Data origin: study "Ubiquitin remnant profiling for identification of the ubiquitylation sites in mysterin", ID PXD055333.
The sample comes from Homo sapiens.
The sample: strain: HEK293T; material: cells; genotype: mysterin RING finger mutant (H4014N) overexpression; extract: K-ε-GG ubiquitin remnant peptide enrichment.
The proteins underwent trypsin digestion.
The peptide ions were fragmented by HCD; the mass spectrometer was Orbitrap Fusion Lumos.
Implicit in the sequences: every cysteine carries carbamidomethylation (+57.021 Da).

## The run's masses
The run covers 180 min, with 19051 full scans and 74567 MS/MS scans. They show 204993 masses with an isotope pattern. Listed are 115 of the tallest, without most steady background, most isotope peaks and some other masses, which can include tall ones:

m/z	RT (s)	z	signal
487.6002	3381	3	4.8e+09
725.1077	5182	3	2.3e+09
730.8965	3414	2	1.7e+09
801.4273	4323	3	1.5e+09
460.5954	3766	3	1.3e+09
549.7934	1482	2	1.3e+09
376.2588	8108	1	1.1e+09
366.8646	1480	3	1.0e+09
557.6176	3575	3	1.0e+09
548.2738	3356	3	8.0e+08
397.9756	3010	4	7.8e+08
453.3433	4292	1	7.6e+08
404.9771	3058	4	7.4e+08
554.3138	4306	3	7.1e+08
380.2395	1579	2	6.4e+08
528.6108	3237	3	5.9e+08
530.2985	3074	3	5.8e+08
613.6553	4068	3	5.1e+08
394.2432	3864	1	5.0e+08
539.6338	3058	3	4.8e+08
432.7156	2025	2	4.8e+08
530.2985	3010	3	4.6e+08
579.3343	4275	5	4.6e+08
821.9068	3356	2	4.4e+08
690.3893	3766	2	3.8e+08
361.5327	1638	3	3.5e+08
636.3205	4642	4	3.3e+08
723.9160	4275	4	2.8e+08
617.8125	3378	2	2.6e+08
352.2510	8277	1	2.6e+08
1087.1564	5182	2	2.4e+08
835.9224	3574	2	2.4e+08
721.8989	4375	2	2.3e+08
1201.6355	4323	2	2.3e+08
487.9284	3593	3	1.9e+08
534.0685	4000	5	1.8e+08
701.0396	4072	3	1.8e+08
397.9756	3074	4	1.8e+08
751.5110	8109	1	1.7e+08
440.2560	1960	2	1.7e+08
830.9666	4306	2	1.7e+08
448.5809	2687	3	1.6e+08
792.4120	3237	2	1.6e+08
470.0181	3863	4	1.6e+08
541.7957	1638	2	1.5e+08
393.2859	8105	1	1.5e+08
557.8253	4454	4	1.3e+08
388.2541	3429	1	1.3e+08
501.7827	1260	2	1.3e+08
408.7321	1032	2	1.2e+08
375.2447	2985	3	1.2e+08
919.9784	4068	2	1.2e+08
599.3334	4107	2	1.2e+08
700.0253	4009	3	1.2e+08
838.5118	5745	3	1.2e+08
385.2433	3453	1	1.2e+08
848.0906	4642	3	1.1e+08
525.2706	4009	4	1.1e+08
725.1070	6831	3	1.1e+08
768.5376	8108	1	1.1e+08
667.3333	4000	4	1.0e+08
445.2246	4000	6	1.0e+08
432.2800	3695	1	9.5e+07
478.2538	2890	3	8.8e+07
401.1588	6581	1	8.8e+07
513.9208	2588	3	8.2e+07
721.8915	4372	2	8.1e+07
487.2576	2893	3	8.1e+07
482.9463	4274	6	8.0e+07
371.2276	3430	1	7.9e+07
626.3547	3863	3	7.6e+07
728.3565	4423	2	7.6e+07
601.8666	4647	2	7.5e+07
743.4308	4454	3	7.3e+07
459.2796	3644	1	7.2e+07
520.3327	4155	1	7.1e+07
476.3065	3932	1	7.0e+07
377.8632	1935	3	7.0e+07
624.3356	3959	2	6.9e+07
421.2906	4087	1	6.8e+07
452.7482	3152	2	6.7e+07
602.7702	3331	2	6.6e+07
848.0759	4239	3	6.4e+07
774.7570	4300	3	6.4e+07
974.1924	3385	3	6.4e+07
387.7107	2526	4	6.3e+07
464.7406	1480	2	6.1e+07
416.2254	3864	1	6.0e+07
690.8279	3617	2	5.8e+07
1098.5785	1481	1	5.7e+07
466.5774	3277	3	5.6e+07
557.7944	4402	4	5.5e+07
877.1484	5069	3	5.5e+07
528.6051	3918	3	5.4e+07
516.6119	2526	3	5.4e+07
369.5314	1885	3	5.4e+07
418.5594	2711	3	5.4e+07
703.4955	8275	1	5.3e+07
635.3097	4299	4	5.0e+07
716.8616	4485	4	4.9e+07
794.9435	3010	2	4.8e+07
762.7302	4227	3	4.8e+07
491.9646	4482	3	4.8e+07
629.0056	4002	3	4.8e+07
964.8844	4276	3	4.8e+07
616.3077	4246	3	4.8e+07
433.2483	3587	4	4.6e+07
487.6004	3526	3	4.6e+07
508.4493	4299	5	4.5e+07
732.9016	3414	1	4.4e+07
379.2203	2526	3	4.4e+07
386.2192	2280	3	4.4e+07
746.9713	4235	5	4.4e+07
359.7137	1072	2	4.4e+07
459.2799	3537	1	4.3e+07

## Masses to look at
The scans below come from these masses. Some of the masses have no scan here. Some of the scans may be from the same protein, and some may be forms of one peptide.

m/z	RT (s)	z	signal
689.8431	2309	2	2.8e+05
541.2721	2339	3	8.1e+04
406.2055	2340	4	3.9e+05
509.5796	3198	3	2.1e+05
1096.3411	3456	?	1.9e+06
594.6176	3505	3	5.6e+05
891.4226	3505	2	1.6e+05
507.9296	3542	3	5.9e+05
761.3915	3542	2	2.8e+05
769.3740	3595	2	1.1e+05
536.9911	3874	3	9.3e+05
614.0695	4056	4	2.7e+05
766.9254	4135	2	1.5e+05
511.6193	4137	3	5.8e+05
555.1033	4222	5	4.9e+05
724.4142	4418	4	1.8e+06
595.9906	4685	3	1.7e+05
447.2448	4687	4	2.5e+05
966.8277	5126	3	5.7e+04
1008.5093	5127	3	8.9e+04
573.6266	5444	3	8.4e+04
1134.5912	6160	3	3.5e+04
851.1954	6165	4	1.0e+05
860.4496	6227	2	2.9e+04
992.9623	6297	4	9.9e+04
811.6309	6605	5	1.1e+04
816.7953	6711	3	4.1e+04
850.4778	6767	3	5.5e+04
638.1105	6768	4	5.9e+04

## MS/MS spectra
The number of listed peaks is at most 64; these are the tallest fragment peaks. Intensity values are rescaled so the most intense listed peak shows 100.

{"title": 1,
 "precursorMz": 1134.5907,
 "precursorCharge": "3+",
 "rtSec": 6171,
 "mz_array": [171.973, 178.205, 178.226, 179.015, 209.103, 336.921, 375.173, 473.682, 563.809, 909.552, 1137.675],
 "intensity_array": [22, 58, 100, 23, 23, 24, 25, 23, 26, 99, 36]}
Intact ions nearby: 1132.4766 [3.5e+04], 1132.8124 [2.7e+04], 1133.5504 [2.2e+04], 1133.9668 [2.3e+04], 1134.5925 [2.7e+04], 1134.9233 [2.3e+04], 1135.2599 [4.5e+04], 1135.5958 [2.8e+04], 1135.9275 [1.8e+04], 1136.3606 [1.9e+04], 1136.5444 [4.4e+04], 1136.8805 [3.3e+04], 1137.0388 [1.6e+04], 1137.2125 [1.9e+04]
Rank 1: AHAAVWNAQEAQADFAK(gg)VLELDPALAPVVSR
Reliability: tentative, 60%
Annotation:
m/z 909.552: y9
m/z 1137.675: y11
m/z 209.103: b2

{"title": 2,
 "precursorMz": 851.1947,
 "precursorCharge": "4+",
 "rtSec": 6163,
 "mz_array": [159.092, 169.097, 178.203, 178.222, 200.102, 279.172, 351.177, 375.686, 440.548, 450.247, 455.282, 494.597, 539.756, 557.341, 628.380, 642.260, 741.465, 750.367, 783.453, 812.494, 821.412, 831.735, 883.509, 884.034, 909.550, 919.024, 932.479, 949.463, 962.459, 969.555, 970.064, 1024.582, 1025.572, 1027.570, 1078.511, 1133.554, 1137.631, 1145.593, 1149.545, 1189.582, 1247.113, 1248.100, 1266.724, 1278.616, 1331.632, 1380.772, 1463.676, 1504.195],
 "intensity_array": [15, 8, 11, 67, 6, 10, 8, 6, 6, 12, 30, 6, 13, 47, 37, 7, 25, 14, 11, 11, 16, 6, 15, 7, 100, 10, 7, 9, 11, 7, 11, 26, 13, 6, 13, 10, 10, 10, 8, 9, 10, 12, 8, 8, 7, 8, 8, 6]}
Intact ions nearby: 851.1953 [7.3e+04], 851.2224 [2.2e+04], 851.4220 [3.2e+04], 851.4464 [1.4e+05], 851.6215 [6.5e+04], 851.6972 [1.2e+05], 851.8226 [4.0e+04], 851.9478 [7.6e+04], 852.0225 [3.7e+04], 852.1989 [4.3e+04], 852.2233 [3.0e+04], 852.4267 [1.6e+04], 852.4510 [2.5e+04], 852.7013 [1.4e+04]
Rank 1: AHAAVWNAQEAQADFAK(gg)VLELDPALAPVVSR
Reliability: firm, 99%
Annotation:
m/z 909.550: y9
m/z 557.341: y5
m/z 628.380: y6
m/z 455.282: y9(2+)
m/z 1024.582: y10
m/z 741.465: y7
m/z 821.412: b8
m/z 159.092: imm. W
m/z 750.367: b7
m/z 1078.511: b10
m/z 539.756: b10(2+)
m/z 450.247: b5
m/z 962.459: b17(2+)
m/z 970.064: y17(2+)
m/z 812.494: y8
m/z 1247.113: b22(2+)
m/z 279.172: y5(2+)
m/z 949.463: b9
m/z 1189.582: b21(2+)
m/z 351.177: b4
m/z 1266.724: y12
m/z 1463.676: b14
m/z 1149.545: b11
m/z 169.097: internal PA
m/z 1331.632: b13-NH3
m/z 200.102: internal AQ
m/z 375.686: b7(2+)
m/z 831.735: b22(3+)
m/z 1027.570: y18(2+)

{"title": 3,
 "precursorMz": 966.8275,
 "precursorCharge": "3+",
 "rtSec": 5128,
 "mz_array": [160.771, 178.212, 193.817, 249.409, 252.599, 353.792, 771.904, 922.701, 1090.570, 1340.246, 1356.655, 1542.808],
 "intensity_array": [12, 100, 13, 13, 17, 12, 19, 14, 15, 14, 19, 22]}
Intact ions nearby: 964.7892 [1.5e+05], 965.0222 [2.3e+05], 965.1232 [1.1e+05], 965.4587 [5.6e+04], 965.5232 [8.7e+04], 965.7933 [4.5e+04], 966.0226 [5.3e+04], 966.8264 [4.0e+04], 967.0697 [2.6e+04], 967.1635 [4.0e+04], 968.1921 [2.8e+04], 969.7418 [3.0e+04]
Rank 1: AVK(gg)NAIDDGCVVPGAGAVEVAM(ox)AEALIK
Reliability: tentative, 60%
Annotation:
m/z 1542.808: y16
m/z 1356.655: b12
m/z 771.904: y16(2+)
m/z 1090.570: y10

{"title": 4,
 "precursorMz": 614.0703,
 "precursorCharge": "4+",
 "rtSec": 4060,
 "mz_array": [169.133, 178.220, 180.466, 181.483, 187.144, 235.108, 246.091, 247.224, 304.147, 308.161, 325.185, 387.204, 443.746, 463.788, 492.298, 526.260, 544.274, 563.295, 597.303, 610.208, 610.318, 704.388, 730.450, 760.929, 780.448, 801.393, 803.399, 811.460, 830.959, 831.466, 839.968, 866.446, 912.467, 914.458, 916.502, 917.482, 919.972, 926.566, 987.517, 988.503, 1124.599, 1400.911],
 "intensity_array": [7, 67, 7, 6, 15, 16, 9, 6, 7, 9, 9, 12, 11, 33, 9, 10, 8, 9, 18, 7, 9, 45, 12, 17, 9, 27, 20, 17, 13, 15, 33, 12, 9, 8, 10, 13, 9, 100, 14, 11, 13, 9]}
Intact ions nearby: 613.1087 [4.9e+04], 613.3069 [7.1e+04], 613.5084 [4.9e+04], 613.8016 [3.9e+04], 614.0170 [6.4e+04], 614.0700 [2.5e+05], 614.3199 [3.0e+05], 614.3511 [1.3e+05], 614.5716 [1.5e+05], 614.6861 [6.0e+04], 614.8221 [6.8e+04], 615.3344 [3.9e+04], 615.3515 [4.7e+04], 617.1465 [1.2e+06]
Rank 1: QTISNACGTIGLIHAIANNK(gg)DK
Reliability: good, 85%
Annotation:
m/z 704.388: y12(2+)
m/z 839.968: y15(2+)
m/z 803.399: y6
m/z 597.303: b6-H2O
m/z 811.460: y14(2+)
m/z 760.929: y13(2+)
m/z 831.466: y15-NH3(2+)
m/z 987.517: y8
m/z 1124.599: y9
m/z 830.959: y15-H2O(2+)
m/z 916.502: y7
m/z 526.260: b5-H2O
m/z 919.972: y16(2+)
m/z 325.185: b3-H2O
m/z 544.274: b5

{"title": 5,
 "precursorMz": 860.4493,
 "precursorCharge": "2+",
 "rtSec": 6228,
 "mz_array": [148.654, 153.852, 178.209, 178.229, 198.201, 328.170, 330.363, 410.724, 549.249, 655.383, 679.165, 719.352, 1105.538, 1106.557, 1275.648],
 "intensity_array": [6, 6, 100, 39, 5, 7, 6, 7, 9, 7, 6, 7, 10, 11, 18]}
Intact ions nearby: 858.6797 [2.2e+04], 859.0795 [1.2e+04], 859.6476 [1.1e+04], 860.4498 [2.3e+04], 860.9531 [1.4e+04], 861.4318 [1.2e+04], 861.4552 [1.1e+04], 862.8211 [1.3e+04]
Rank 1: MTLVGIISWGLGCGQK
Reliability: good, 90%
Annotation:
m/z 1275.648: y12
m/z 1105.538: y10
m/z 549.249: y5
m/z 719.352: y7
m/z 328.170: b3-H2O

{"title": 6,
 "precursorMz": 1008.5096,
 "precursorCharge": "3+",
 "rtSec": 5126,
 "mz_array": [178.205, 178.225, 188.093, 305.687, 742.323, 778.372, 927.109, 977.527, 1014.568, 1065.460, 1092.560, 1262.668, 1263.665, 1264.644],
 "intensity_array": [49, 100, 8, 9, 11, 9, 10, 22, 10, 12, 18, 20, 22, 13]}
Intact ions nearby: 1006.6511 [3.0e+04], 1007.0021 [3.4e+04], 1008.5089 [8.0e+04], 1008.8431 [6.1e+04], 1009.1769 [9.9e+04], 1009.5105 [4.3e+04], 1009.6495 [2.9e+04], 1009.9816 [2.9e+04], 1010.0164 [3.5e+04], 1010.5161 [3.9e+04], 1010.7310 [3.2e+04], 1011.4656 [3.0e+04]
Rank 1: VCGDSDKGFVVINQK(gg)GIDPFSLDALSK
Reliability: tentative, 55%
Annotation:
m/z 977.527: y9
m/z 1263.665: y12 13C
m/z 1262.668: y12
m/z 1092.560: y10
m/z 1065.460: b10

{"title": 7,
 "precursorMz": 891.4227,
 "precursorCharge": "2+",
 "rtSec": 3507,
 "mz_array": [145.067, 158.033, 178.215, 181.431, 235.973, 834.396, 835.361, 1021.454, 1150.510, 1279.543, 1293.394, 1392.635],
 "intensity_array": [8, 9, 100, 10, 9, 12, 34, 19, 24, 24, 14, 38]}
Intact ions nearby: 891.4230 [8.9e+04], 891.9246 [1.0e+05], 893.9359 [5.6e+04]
Rank 1: K(gg)FLEESVSMSPEER
Reliability: good, 90%
Annotation:
m/z 1392.635: y12
m/z 835.361: y7
m/z 1150.510: y10
m/z 1279.543: y11
m/z 1021.454: y9

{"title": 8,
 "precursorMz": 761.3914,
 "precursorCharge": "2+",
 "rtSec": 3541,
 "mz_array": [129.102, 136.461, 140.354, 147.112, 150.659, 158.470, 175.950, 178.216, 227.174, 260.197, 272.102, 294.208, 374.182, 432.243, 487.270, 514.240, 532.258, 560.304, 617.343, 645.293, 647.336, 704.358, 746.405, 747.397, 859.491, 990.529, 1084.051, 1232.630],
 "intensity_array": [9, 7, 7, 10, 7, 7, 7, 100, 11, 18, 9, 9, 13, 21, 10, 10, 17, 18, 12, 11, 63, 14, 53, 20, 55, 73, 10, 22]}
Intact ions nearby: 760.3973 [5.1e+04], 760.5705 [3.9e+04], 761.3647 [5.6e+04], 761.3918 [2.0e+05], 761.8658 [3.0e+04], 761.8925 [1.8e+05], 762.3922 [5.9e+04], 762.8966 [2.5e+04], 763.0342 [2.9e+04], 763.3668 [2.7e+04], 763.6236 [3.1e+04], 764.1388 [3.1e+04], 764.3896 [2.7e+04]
Rank 1: GTMK(gg)MLVSGAGDIK
Reliability: firm, 99%
Annotation:
m/z 990.529: y10
m/z 647.336: y7
m/z 859.491: y9
m/z 746.405: y8
m/z 432.243: y4
m/z 260.197: y2
m/z 560.304: y6
m/z 532.258: b4
m/z 487.270: internal K(gg)ML
m/z 514.240: b4-H2O
m/z 147.112: y1
m/z 129.102: y1-H2O

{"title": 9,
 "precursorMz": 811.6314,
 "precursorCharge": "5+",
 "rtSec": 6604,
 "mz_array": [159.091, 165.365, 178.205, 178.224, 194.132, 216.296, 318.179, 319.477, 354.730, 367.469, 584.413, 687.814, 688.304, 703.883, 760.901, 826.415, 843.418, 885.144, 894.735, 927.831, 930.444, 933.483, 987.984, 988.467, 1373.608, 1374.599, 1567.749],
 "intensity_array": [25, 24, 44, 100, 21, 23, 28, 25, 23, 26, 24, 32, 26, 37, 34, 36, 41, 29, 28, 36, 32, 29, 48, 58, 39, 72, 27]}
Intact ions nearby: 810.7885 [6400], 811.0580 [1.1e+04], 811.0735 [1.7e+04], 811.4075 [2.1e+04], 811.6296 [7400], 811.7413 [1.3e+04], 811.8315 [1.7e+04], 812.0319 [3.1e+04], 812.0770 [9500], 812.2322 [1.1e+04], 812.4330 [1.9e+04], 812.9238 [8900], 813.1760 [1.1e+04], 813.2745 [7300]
Rank 1: K(gg)LTPELFDSQPDLLHQLVTLMNPNTLMSHGVPVVR
Reliability: tentative, 60%
Annotation:
m/z 703.883: y13(2+)
m/z 826.415: y15(2+)
m/z 927.831: y25(3+)
m/z 760.901: y14(2+)
m/z 933.483: y17(2+)

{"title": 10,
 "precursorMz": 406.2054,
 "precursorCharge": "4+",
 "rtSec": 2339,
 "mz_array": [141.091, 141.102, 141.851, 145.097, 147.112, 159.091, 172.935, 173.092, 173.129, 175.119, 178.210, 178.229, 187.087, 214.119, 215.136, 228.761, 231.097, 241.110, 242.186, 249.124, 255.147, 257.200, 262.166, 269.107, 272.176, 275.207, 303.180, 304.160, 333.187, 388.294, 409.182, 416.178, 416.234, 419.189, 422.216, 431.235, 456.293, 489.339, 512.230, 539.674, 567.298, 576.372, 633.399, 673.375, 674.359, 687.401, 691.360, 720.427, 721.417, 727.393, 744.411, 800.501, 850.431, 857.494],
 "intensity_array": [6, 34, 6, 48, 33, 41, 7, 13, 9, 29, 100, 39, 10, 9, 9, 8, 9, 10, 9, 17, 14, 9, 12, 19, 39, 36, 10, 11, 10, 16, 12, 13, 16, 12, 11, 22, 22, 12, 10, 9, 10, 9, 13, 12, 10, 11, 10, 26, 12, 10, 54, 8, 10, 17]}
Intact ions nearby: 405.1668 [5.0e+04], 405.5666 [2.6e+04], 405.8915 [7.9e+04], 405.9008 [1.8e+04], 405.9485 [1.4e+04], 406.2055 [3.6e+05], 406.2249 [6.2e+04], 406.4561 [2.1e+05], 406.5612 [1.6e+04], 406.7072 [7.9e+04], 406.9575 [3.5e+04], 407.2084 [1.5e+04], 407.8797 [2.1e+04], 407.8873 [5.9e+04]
Rank 1: DK(gg)MHFESGSTLKK
Reliability: firm, 99%
Annotation:
m/z 275.207: y2
m/z 147.112: y1
m/z 720.427: y7
m/z 388.294: y3
m/z 416.234: y8-H2O(2+)
m/z 633.399: y6
m/z 489.339: y4
m/z 422.216: y11(3+)
m/z 567.298: y10(2+)
m/z 576.372: y5

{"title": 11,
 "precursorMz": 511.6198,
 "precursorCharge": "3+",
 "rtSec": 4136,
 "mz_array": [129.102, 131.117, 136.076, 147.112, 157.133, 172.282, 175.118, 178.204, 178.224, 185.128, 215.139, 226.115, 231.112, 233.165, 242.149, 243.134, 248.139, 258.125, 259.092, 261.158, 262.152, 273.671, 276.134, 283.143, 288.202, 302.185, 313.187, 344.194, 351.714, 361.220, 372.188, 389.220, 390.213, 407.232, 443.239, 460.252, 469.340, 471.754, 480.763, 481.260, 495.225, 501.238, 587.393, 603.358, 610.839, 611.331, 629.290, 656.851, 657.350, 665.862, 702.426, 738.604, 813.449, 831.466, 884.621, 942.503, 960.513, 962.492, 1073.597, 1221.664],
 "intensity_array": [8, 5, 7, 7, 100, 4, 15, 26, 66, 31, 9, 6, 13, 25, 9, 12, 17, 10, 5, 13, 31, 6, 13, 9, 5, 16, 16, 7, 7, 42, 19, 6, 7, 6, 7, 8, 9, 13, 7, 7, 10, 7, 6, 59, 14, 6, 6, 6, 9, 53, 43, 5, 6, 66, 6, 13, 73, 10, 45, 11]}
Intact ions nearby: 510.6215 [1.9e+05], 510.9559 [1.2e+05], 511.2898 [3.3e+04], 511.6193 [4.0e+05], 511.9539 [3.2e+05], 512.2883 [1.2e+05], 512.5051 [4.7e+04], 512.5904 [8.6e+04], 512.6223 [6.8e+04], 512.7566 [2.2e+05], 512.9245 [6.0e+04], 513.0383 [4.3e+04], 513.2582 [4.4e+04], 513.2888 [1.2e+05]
Rank 1: ALQFLEEVK(gg)VSR
Reliability: firm, 99%
Annotation:
m/z 157.133: a2
m/z 960.513: y7
m/z 831.466: y6
m/z 603.358: y4
m/z 665.862: y10-H2O(2+)
m/z 1073.597: y8
m/z 702.426: y5
m/z 361.220: y3
m/z 185.128: b2
m/z 262.152: y2
m/z 233.165: internal FL-CO
m/z 248.139: internal QF-CO
m/z 302.185: y4(2+)
m/z 313.187: b3
m/z 175.118: y1
m/z 610.839: y9(2+)
m/z 276.134: internal QF
m/z 471.754: y7-H2O(2+)
m/z 261.158: internal FL
m/z 942.503: y7-H2O
m/z 243.134: internal LE
m/z 242.149: internal LQ
m/z 215.139: internal LE-CO
m/z 460.252: b4
m/z 351.714: y5(2+)
m/z 480.763: y7(2+)
m/z 344.194: y3-NH3
m/z 407.232: y6-H2O(2+)
m/z 389.220: internal LQF
m/z 813.449: y6-H2O
m/z 259.092: internal EE

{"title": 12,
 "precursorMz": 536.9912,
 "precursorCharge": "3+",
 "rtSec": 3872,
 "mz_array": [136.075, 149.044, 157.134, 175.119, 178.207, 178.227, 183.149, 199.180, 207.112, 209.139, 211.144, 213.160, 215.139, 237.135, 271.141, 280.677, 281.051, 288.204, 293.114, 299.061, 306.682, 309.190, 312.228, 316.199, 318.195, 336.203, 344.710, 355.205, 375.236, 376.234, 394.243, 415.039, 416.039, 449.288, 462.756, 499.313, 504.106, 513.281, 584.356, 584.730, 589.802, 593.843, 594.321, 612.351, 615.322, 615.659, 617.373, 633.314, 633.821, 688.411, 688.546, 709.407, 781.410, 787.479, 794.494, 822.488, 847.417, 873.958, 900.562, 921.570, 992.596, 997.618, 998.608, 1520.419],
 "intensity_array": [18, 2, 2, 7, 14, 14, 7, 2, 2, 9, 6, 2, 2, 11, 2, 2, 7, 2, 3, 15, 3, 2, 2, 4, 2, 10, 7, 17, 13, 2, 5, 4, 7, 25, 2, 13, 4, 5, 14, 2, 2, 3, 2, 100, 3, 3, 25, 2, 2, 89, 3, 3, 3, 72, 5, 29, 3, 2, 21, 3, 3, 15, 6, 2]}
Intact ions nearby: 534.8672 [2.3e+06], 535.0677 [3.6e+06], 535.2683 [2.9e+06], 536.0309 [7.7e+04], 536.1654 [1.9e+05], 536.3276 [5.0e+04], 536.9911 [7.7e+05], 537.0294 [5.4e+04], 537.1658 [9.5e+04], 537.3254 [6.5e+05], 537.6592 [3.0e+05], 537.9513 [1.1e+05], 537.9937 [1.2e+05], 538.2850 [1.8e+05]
Rank 1: HVVLYPLVAK(gg)SLR
Reliability: firm, 99%
Annotation:
m/z 612.351: b5
m/z 688.411: y5
m/z 787.479: y6
m/z 822.488: b7
m/z 449.288: b4
m/z 617.373: y4
m/z 900.562: y7
m/z 136.075: imm. Y
m/z 355.205: b6(2+)
m/z 997.618: y8
m/z 584.356: a5
m/z 375.236: y3
m/z 499.313: y8(2+)
m/z 237.135: b2
m/z 336.203: b3
m/z 209.139: a2
m/z 183.149: internal PL-CO
m/z 175.119: y1
m/z 344.710: y5(2+)
m/z 211.144: internal PL
m/z 794.494: a7
m/z 394.243: y6(2+)
m/z 306.682: b5(2+)
m/z 709.407: b6
m/z 992.596: b9
m/z 312.228: internal VVL
m/z 288.204: y2
m/z 318.195: b3-H2O
m/z 309.190: y4(2+)
m/z 213.160: internal VL

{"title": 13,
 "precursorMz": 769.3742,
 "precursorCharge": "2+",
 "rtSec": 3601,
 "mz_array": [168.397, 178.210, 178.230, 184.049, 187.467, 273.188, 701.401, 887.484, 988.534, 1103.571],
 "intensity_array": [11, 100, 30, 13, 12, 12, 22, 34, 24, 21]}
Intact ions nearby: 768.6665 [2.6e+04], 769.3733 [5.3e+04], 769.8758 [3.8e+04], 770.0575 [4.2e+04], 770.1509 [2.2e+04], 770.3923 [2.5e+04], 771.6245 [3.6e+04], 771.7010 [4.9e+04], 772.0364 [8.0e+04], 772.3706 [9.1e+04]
Rank 1: AESFDTWANK(gg)VR
Reliability: good, 90%
Annotation:
m/z 887.484: y6
m/z 988.534: y7
m/z 701.401: y5
m/z 1103.571: y8

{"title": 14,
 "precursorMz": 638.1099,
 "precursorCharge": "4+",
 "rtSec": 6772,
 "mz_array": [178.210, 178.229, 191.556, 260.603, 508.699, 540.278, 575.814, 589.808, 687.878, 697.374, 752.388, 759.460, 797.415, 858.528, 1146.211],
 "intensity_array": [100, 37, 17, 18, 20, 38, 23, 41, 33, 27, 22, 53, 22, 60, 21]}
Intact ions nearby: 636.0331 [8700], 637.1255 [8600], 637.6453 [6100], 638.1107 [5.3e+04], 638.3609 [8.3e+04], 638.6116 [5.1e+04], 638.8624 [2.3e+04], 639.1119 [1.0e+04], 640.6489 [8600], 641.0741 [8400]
Rank 1: TK(gg)VHAELADVLTEAVVDSILAIK
Reliability: tentative, 60%
Annotation:
m/z 858.528: y8
m/z 759.460: y7
m/z 589.808: b10(2+)
m/z 540.278: b9(2+)
m/z 687.878: b12-H2O(2+)
m/z 752.388: b13-H2O(2+)

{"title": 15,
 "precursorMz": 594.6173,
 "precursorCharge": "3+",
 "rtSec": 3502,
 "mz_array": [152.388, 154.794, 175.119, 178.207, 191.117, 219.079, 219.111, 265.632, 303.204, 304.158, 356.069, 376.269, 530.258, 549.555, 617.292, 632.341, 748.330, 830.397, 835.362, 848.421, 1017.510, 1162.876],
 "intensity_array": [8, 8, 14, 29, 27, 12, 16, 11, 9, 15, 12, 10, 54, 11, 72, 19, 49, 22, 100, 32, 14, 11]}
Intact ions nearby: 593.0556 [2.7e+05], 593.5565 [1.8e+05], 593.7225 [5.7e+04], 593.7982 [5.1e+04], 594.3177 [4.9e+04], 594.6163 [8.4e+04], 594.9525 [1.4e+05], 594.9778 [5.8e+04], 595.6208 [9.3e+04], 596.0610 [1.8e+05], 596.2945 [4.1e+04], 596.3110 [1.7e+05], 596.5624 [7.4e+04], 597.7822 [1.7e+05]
Rank 1: K(gg)FLEESVSMSPEER
Reliability: firm, 99%
Annotation:
m/z 835.362: y7
m/z 617.292: y5
m/z 530.258: y4
m/z 748.330: y6
m/z 848.421: b6
m/z 830.397: b6-H2O
m/z 632.341: b4
m/z 304.158: y2
m/z 175.119: y1
m/z 219.079: internal SM
m/z 265.632: y4(2+)

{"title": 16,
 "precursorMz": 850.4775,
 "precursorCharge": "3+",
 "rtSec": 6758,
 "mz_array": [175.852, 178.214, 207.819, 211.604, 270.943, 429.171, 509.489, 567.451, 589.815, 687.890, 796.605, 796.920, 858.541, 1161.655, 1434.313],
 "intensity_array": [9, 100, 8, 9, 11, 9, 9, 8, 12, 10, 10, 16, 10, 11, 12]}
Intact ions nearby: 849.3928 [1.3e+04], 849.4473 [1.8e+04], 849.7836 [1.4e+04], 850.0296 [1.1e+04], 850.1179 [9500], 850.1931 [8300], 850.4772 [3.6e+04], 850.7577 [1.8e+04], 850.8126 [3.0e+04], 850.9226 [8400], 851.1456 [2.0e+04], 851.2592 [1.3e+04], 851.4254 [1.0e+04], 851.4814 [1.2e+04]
Rank 1: TK(gg)VHAELADVLTEAVVDSILAIK
Reliability: tentative, 60%
Annotation:
m/z 796.920: b14(2+)
m/z 589.815: b10(2+)
m/z 858.541: y8

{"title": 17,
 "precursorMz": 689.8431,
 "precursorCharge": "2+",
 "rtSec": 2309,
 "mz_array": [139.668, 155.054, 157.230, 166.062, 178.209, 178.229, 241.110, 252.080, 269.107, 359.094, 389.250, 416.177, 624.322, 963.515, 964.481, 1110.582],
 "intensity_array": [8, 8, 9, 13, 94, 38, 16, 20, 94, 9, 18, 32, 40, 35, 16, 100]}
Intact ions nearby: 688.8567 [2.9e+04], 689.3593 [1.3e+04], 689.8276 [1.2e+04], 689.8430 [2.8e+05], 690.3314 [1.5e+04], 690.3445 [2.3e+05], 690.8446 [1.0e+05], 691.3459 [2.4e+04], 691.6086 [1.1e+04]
Rank 1: MHFESGSTLK(gg)K
Reliability: tentative, 60%
Not ruled out: MHFESGSTLKK(gg) (speculative, 25%)
The fragments leave the site open.
Annotation (top candidate):
m/z 1110.582: y9
m/z 269.107: b2
m/z 624.322: y10(2+)
m/z 963.515: y8
m/z 416.177: b3
m/z 389.250: y2
m/z 241.110: a2

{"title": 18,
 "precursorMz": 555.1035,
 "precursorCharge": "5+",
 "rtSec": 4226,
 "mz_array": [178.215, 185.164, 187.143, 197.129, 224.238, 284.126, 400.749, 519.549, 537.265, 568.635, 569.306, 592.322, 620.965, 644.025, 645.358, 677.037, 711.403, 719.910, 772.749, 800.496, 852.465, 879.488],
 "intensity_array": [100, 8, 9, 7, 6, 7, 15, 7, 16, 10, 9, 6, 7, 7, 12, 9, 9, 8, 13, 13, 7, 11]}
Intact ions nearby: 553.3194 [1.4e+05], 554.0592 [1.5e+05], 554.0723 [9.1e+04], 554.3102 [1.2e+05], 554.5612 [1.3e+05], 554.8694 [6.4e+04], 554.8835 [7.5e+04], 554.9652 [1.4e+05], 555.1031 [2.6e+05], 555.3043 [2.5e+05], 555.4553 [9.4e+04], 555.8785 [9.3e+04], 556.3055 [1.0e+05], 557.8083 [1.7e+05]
Rank 1: LTK(gg)DGNVLLHEMQIQHPTASLIAK
Reliability: tentative, 60%
Annotation:
m/z 400.749: y8(2+)
m/z 800.496: y8
m/z 645.358: y12-NH3(2+)
m/z 568.635: y15(3+)
m/z 677.037: y18(3+)
m/z 187.143: a2
m/z 852.465: y15(2+)
m/z 197.129: b2-H2O
m/z 644.025: y17(3+)

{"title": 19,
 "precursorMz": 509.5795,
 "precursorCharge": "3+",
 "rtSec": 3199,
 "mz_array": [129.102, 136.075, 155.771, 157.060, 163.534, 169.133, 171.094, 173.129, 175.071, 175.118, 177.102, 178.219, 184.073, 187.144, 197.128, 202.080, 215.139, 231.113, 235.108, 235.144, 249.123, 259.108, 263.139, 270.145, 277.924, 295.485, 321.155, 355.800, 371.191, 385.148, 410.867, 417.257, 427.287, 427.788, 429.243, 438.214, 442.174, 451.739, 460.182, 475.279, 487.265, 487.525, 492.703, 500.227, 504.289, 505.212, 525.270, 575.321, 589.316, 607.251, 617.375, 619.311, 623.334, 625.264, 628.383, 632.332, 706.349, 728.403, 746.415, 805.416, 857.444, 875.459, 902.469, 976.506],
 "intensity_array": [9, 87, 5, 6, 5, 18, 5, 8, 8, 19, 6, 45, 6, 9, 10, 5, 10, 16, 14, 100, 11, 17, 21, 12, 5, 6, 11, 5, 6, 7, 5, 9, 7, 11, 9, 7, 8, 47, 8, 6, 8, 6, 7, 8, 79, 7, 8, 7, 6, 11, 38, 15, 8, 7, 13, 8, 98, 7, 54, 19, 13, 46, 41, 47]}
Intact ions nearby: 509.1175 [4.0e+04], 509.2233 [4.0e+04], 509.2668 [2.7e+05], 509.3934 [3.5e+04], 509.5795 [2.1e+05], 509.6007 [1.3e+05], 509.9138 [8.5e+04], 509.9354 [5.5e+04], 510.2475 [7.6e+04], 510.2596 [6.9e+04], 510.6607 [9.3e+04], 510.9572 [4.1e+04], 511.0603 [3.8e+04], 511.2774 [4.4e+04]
Rank 1: EFGSGFPVSDSK(gg)R
Reliability: firm, 99%
Annotation:
m/z 706.349: y5
m/z 504.289: y3
m/z 451.739: y7(2+)
m/z 902.469: y7
m/z 175.118: y1
m/z 805.416: y6
m/z 259.108: b2-H2O
m/z 619.311: y4
m/z 607.251: b6-H2O
m/z 249.123: a2
m/z 417.257: y2
m/z 460.182: b5-H2O
m/z 487.265: y3-NH3
m/z 525.270: y8(2+)
m/z 625.264: b6
m/z 184.073: internal GSG-H2O
m/z 202.080: internal GSG

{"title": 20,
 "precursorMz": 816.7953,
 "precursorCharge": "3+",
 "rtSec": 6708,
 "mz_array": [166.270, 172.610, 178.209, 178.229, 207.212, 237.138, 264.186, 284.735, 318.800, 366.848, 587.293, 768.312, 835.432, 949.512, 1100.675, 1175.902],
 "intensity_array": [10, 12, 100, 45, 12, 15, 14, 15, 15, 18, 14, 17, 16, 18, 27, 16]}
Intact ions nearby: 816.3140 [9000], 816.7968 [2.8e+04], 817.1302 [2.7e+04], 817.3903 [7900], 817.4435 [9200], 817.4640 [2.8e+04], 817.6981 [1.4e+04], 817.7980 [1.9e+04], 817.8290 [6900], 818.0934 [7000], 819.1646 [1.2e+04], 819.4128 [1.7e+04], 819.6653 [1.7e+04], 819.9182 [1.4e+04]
Rank 1: VHAELADVLTEAVVDSILAIK(gg)K
Reliability: tentative, 50%
Not ruled out: VHAELADVLTEAVVDSILAIKK(gg) (speculative, 10%)
The fragments leave the site open.
Annotation (top candidate):
m/z 1100.675: y9
m/z 835.432: b8
m/z 237.138: b2

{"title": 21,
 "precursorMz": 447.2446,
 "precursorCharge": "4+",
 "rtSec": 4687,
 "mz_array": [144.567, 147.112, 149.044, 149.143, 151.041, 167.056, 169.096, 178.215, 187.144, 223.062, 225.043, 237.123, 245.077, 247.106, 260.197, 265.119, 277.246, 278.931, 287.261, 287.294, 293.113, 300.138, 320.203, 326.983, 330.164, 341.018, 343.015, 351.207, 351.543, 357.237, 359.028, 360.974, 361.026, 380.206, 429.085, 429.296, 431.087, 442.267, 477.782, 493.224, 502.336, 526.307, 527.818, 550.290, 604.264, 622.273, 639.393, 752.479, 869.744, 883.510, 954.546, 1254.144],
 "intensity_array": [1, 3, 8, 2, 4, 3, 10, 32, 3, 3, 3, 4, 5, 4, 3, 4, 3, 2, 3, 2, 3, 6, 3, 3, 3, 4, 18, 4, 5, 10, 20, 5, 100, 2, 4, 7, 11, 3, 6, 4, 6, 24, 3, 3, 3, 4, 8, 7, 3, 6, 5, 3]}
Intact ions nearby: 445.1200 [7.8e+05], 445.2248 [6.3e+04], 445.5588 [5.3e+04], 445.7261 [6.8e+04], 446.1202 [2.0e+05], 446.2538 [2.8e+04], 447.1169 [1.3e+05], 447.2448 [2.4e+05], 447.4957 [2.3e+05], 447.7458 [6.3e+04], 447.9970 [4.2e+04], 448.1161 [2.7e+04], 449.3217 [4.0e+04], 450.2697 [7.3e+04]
Rank 1: YTLDELPAMLHK(gg)LK
Reliability: firm, 99%
Annotation:
m/z 526.307: y8(2+)
m/z 639.393: y4
m/z 752.479: y5
m/z 502.336: y3
m/z 477.782: y7(2+)
m/z 883.510: y6
m/z 300.138: internal PAM
m/z 954.546: y7
m/z 351.543: y8(3+) 13C
m/z 351.207: y8(3+)
m/z 622.273: b5
m/z 493.224: b4
m/z 265.119: b2
m/z 247.106: b2-H2O
m/z 237.123: a2
m/z 604.264: b5-H2O
m/z 442.267: y6(2+)
m/z 147.112: y1
m/z 330.164: internal TLD
m/z 320.203: y4(2+)
m/z 260.197: y2

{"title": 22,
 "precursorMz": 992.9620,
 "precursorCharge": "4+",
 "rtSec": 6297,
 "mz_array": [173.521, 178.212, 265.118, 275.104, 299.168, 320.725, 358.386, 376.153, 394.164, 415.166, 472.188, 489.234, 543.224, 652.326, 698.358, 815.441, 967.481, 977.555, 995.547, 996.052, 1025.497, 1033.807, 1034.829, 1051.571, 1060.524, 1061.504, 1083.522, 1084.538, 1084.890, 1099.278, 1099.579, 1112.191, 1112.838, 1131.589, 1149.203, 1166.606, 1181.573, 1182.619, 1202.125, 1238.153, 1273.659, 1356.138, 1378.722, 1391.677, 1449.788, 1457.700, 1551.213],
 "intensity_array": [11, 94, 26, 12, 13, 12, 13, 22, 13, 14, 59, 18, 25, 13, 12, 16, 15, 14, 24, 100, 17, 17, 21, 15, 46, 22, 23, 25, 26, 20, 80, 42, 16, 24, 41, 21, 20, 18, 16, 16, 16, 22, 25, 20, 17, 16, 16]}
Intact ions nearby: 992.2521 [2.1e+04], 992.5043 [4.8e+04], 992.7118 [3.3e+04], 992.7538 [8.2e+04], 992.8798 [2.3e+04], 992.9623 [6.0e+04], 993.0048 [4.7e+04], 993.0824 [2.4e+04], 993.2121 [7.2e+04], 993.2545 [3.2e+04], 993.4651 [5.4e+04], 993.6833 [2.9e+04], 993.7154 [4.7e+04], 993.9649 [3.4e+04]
Rank 1: EYTLQSFGEMADSFK(gg)ADYFNMPVHMVPTELVEK picked at isotope +1
Reliability: good, 90%
Annotation:
m/z 1060.524: y18(2+)
m/z 265.118: a2
m/z 1378.722: y12
m/z 376.153: b3-H2O
m/z 1356.138: y22(2+)
m/z 1391.677: y23(2+)
m/z 1181.573: y19(2+)
m/z 1182.619: y10
m/z 489.234: b4-H2O
m/z 1033.807: y26(3+)
m/z 815.441: y7
m/z 967.481: y16(2+)
m/z 394.164: b3
m/z 275.104: b2-H2O

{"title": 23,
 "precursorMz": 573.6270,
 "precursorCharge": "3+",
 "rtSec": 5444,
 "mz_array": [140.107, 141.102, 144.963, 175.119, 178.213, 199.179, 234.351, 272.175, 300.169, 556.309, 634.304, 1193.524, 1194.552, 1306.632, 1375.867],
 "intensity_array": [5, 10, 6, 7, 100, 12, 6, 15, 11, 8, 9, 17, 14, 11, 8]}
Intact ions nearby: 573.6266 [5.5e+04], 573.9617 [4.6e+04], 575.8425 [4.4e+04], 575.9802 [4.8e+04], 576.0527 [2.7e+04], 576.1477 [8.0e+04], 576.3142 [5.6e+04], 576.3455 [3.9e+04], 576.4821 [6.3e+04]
Rank 1: LWLLDDSK(gg)SWWR
Reliability: good, 90%
Annotation:
m/z 1193.524: y8
m/z 272.175: a2
m/z 300.169: b2
m/z 1306.632: y9
m/z 634.304: y4
m/z 175.119: y1

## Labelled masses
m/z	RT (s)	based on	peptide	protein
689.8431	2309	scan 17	MHFESGSTLK(gg)K (site uncertain)	UCHL3
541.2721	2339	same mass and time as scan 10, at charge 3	DK(gg)MHFESGSTLKK	UCHL3
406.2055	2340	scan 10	DK(gg)MHFESGSTLKK	UCHL3
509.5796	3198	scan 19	EFGSGFPVSDSK(gg)R	KDM5C
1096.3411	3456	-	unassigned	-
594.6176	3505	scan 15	K(gg)FLEESVSMSPEER	UCHL3
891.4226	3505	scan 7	K(gg)FLEESVSMSPEER	UCHL3
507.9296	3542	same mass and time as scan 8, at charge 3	GTMK(gg)MLVSGAGDIK	CCT6A (or a close relative)
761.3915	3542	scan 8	GTMK(gg)MLVSGAGDIK	CCT6A (or a close relative)
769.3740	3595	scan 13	AESFDTWANK(gg)VR	KDM5C (or a close relative)
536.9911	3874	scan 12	HVVLYPLVAK(gg)SLR	AIP
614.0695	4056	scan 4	QTISNACGTIGLIHAIANNK(gg)DK	UCHL3
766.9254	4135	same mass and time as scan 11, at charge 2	ALQFLEEVK(gg)VSR	CCT6A
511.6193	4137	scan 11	ALQFLEEVK(gg)VSR	CCT6A
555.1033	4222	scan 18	LTK(gg)DGNVLLHEMQIQHPTASLIAK (uncertain)	CCT6A, if the peptide is right
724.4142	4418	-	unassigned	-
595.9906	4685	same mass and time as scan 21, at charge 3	YTLDELPAMLHK(gg)LK	KDM5C
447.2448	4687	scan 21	YTLDELPAMLHK(gg)LK	KDM5C
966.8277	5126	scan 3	AVK(gg)NAIDDGCVVPGAGAVEVAM(ox)AEALIK (uncertain)	CCT6A, if the peptide is right
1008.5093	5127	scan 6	VCGDSDKGFVVINQK(gg)GIDPFSLDALSK (uncertain)	CCT6A, if the peptide is right
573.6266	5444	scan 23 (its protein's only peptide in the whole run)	LWLLDDSK(gg)SWWR	NCK1 (rests on one peptide)
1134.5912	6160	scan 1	AHAAVWNAQEAQADFAK(gg)VLELDPALAPVVSR (uncertain)	AIP, if the peptide is right
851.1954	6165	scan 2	AHAAVWNAQEAQADFAK(gg)VLELDPALAPVVSR	AIP
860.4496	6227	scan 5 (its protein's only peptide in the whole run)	MTLVGIISWGLGCGQK	PLAT (rests on one peptide)
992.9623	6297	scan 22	EYTLQSFGEMADSFK(gg)ADYFNMPVHMVPTELVEK picked at isotope +1	KDM5C
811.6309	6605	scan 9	K(gg)LTPELFDSQPDLLHQLVTLMNPNTLMSHGVPVVR (uncertain)	KDM5C, if the peptide is right
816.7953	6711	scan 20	VHAELADVLTEAVVDSILAIK(gg)K (only a guess)	CCT6A, if the peptide is right
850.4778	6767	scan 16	TK(gg)VHAELADVLTEAVVDSILAIK (uncertain)	CCT6A, if the peptide is right
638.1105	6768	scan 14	TK(gg)VHAELADVLTEAVVDSILAIK (uncertain)	CCT6A, if the peptide is right

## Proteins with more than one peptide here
- Scans 2 and 12: 2 peptides of AH receptor-interacting protein (AIP, O00170). These scans cover residues 94-106 and 274-304 of its 330 residues. Scan 1 may belong here too.
- Scans 4, 7, 10, 15 and 17: 4 peptides of Ubiquitin carboxyl-terminal hydrolase isozyme L3 (UCHL3, P15374). These scans cover residues 89-134 of its 230 residues.
- Scans 8 and 11: 2 peptides of T-complex protein 1 subunit zeta (CCT6A, P40227). These scans cover residues 42-55 and 130-141 of its 531 residues. 1 of the peptides could also come from a close relative. Scans 3, 6, 14, 16, 18 and 20 may belong here too.
- Scans 13, 19, 21 and 22: 4 peptides of Lysine-specific demethylase 5C (KDM5C, P41229). These scans cover residues 391-423, 448-460, 751-764 and 767-778 of its 1560 residues. 1 of the peptides could also come from a close relative. Scan 9 may belong here too.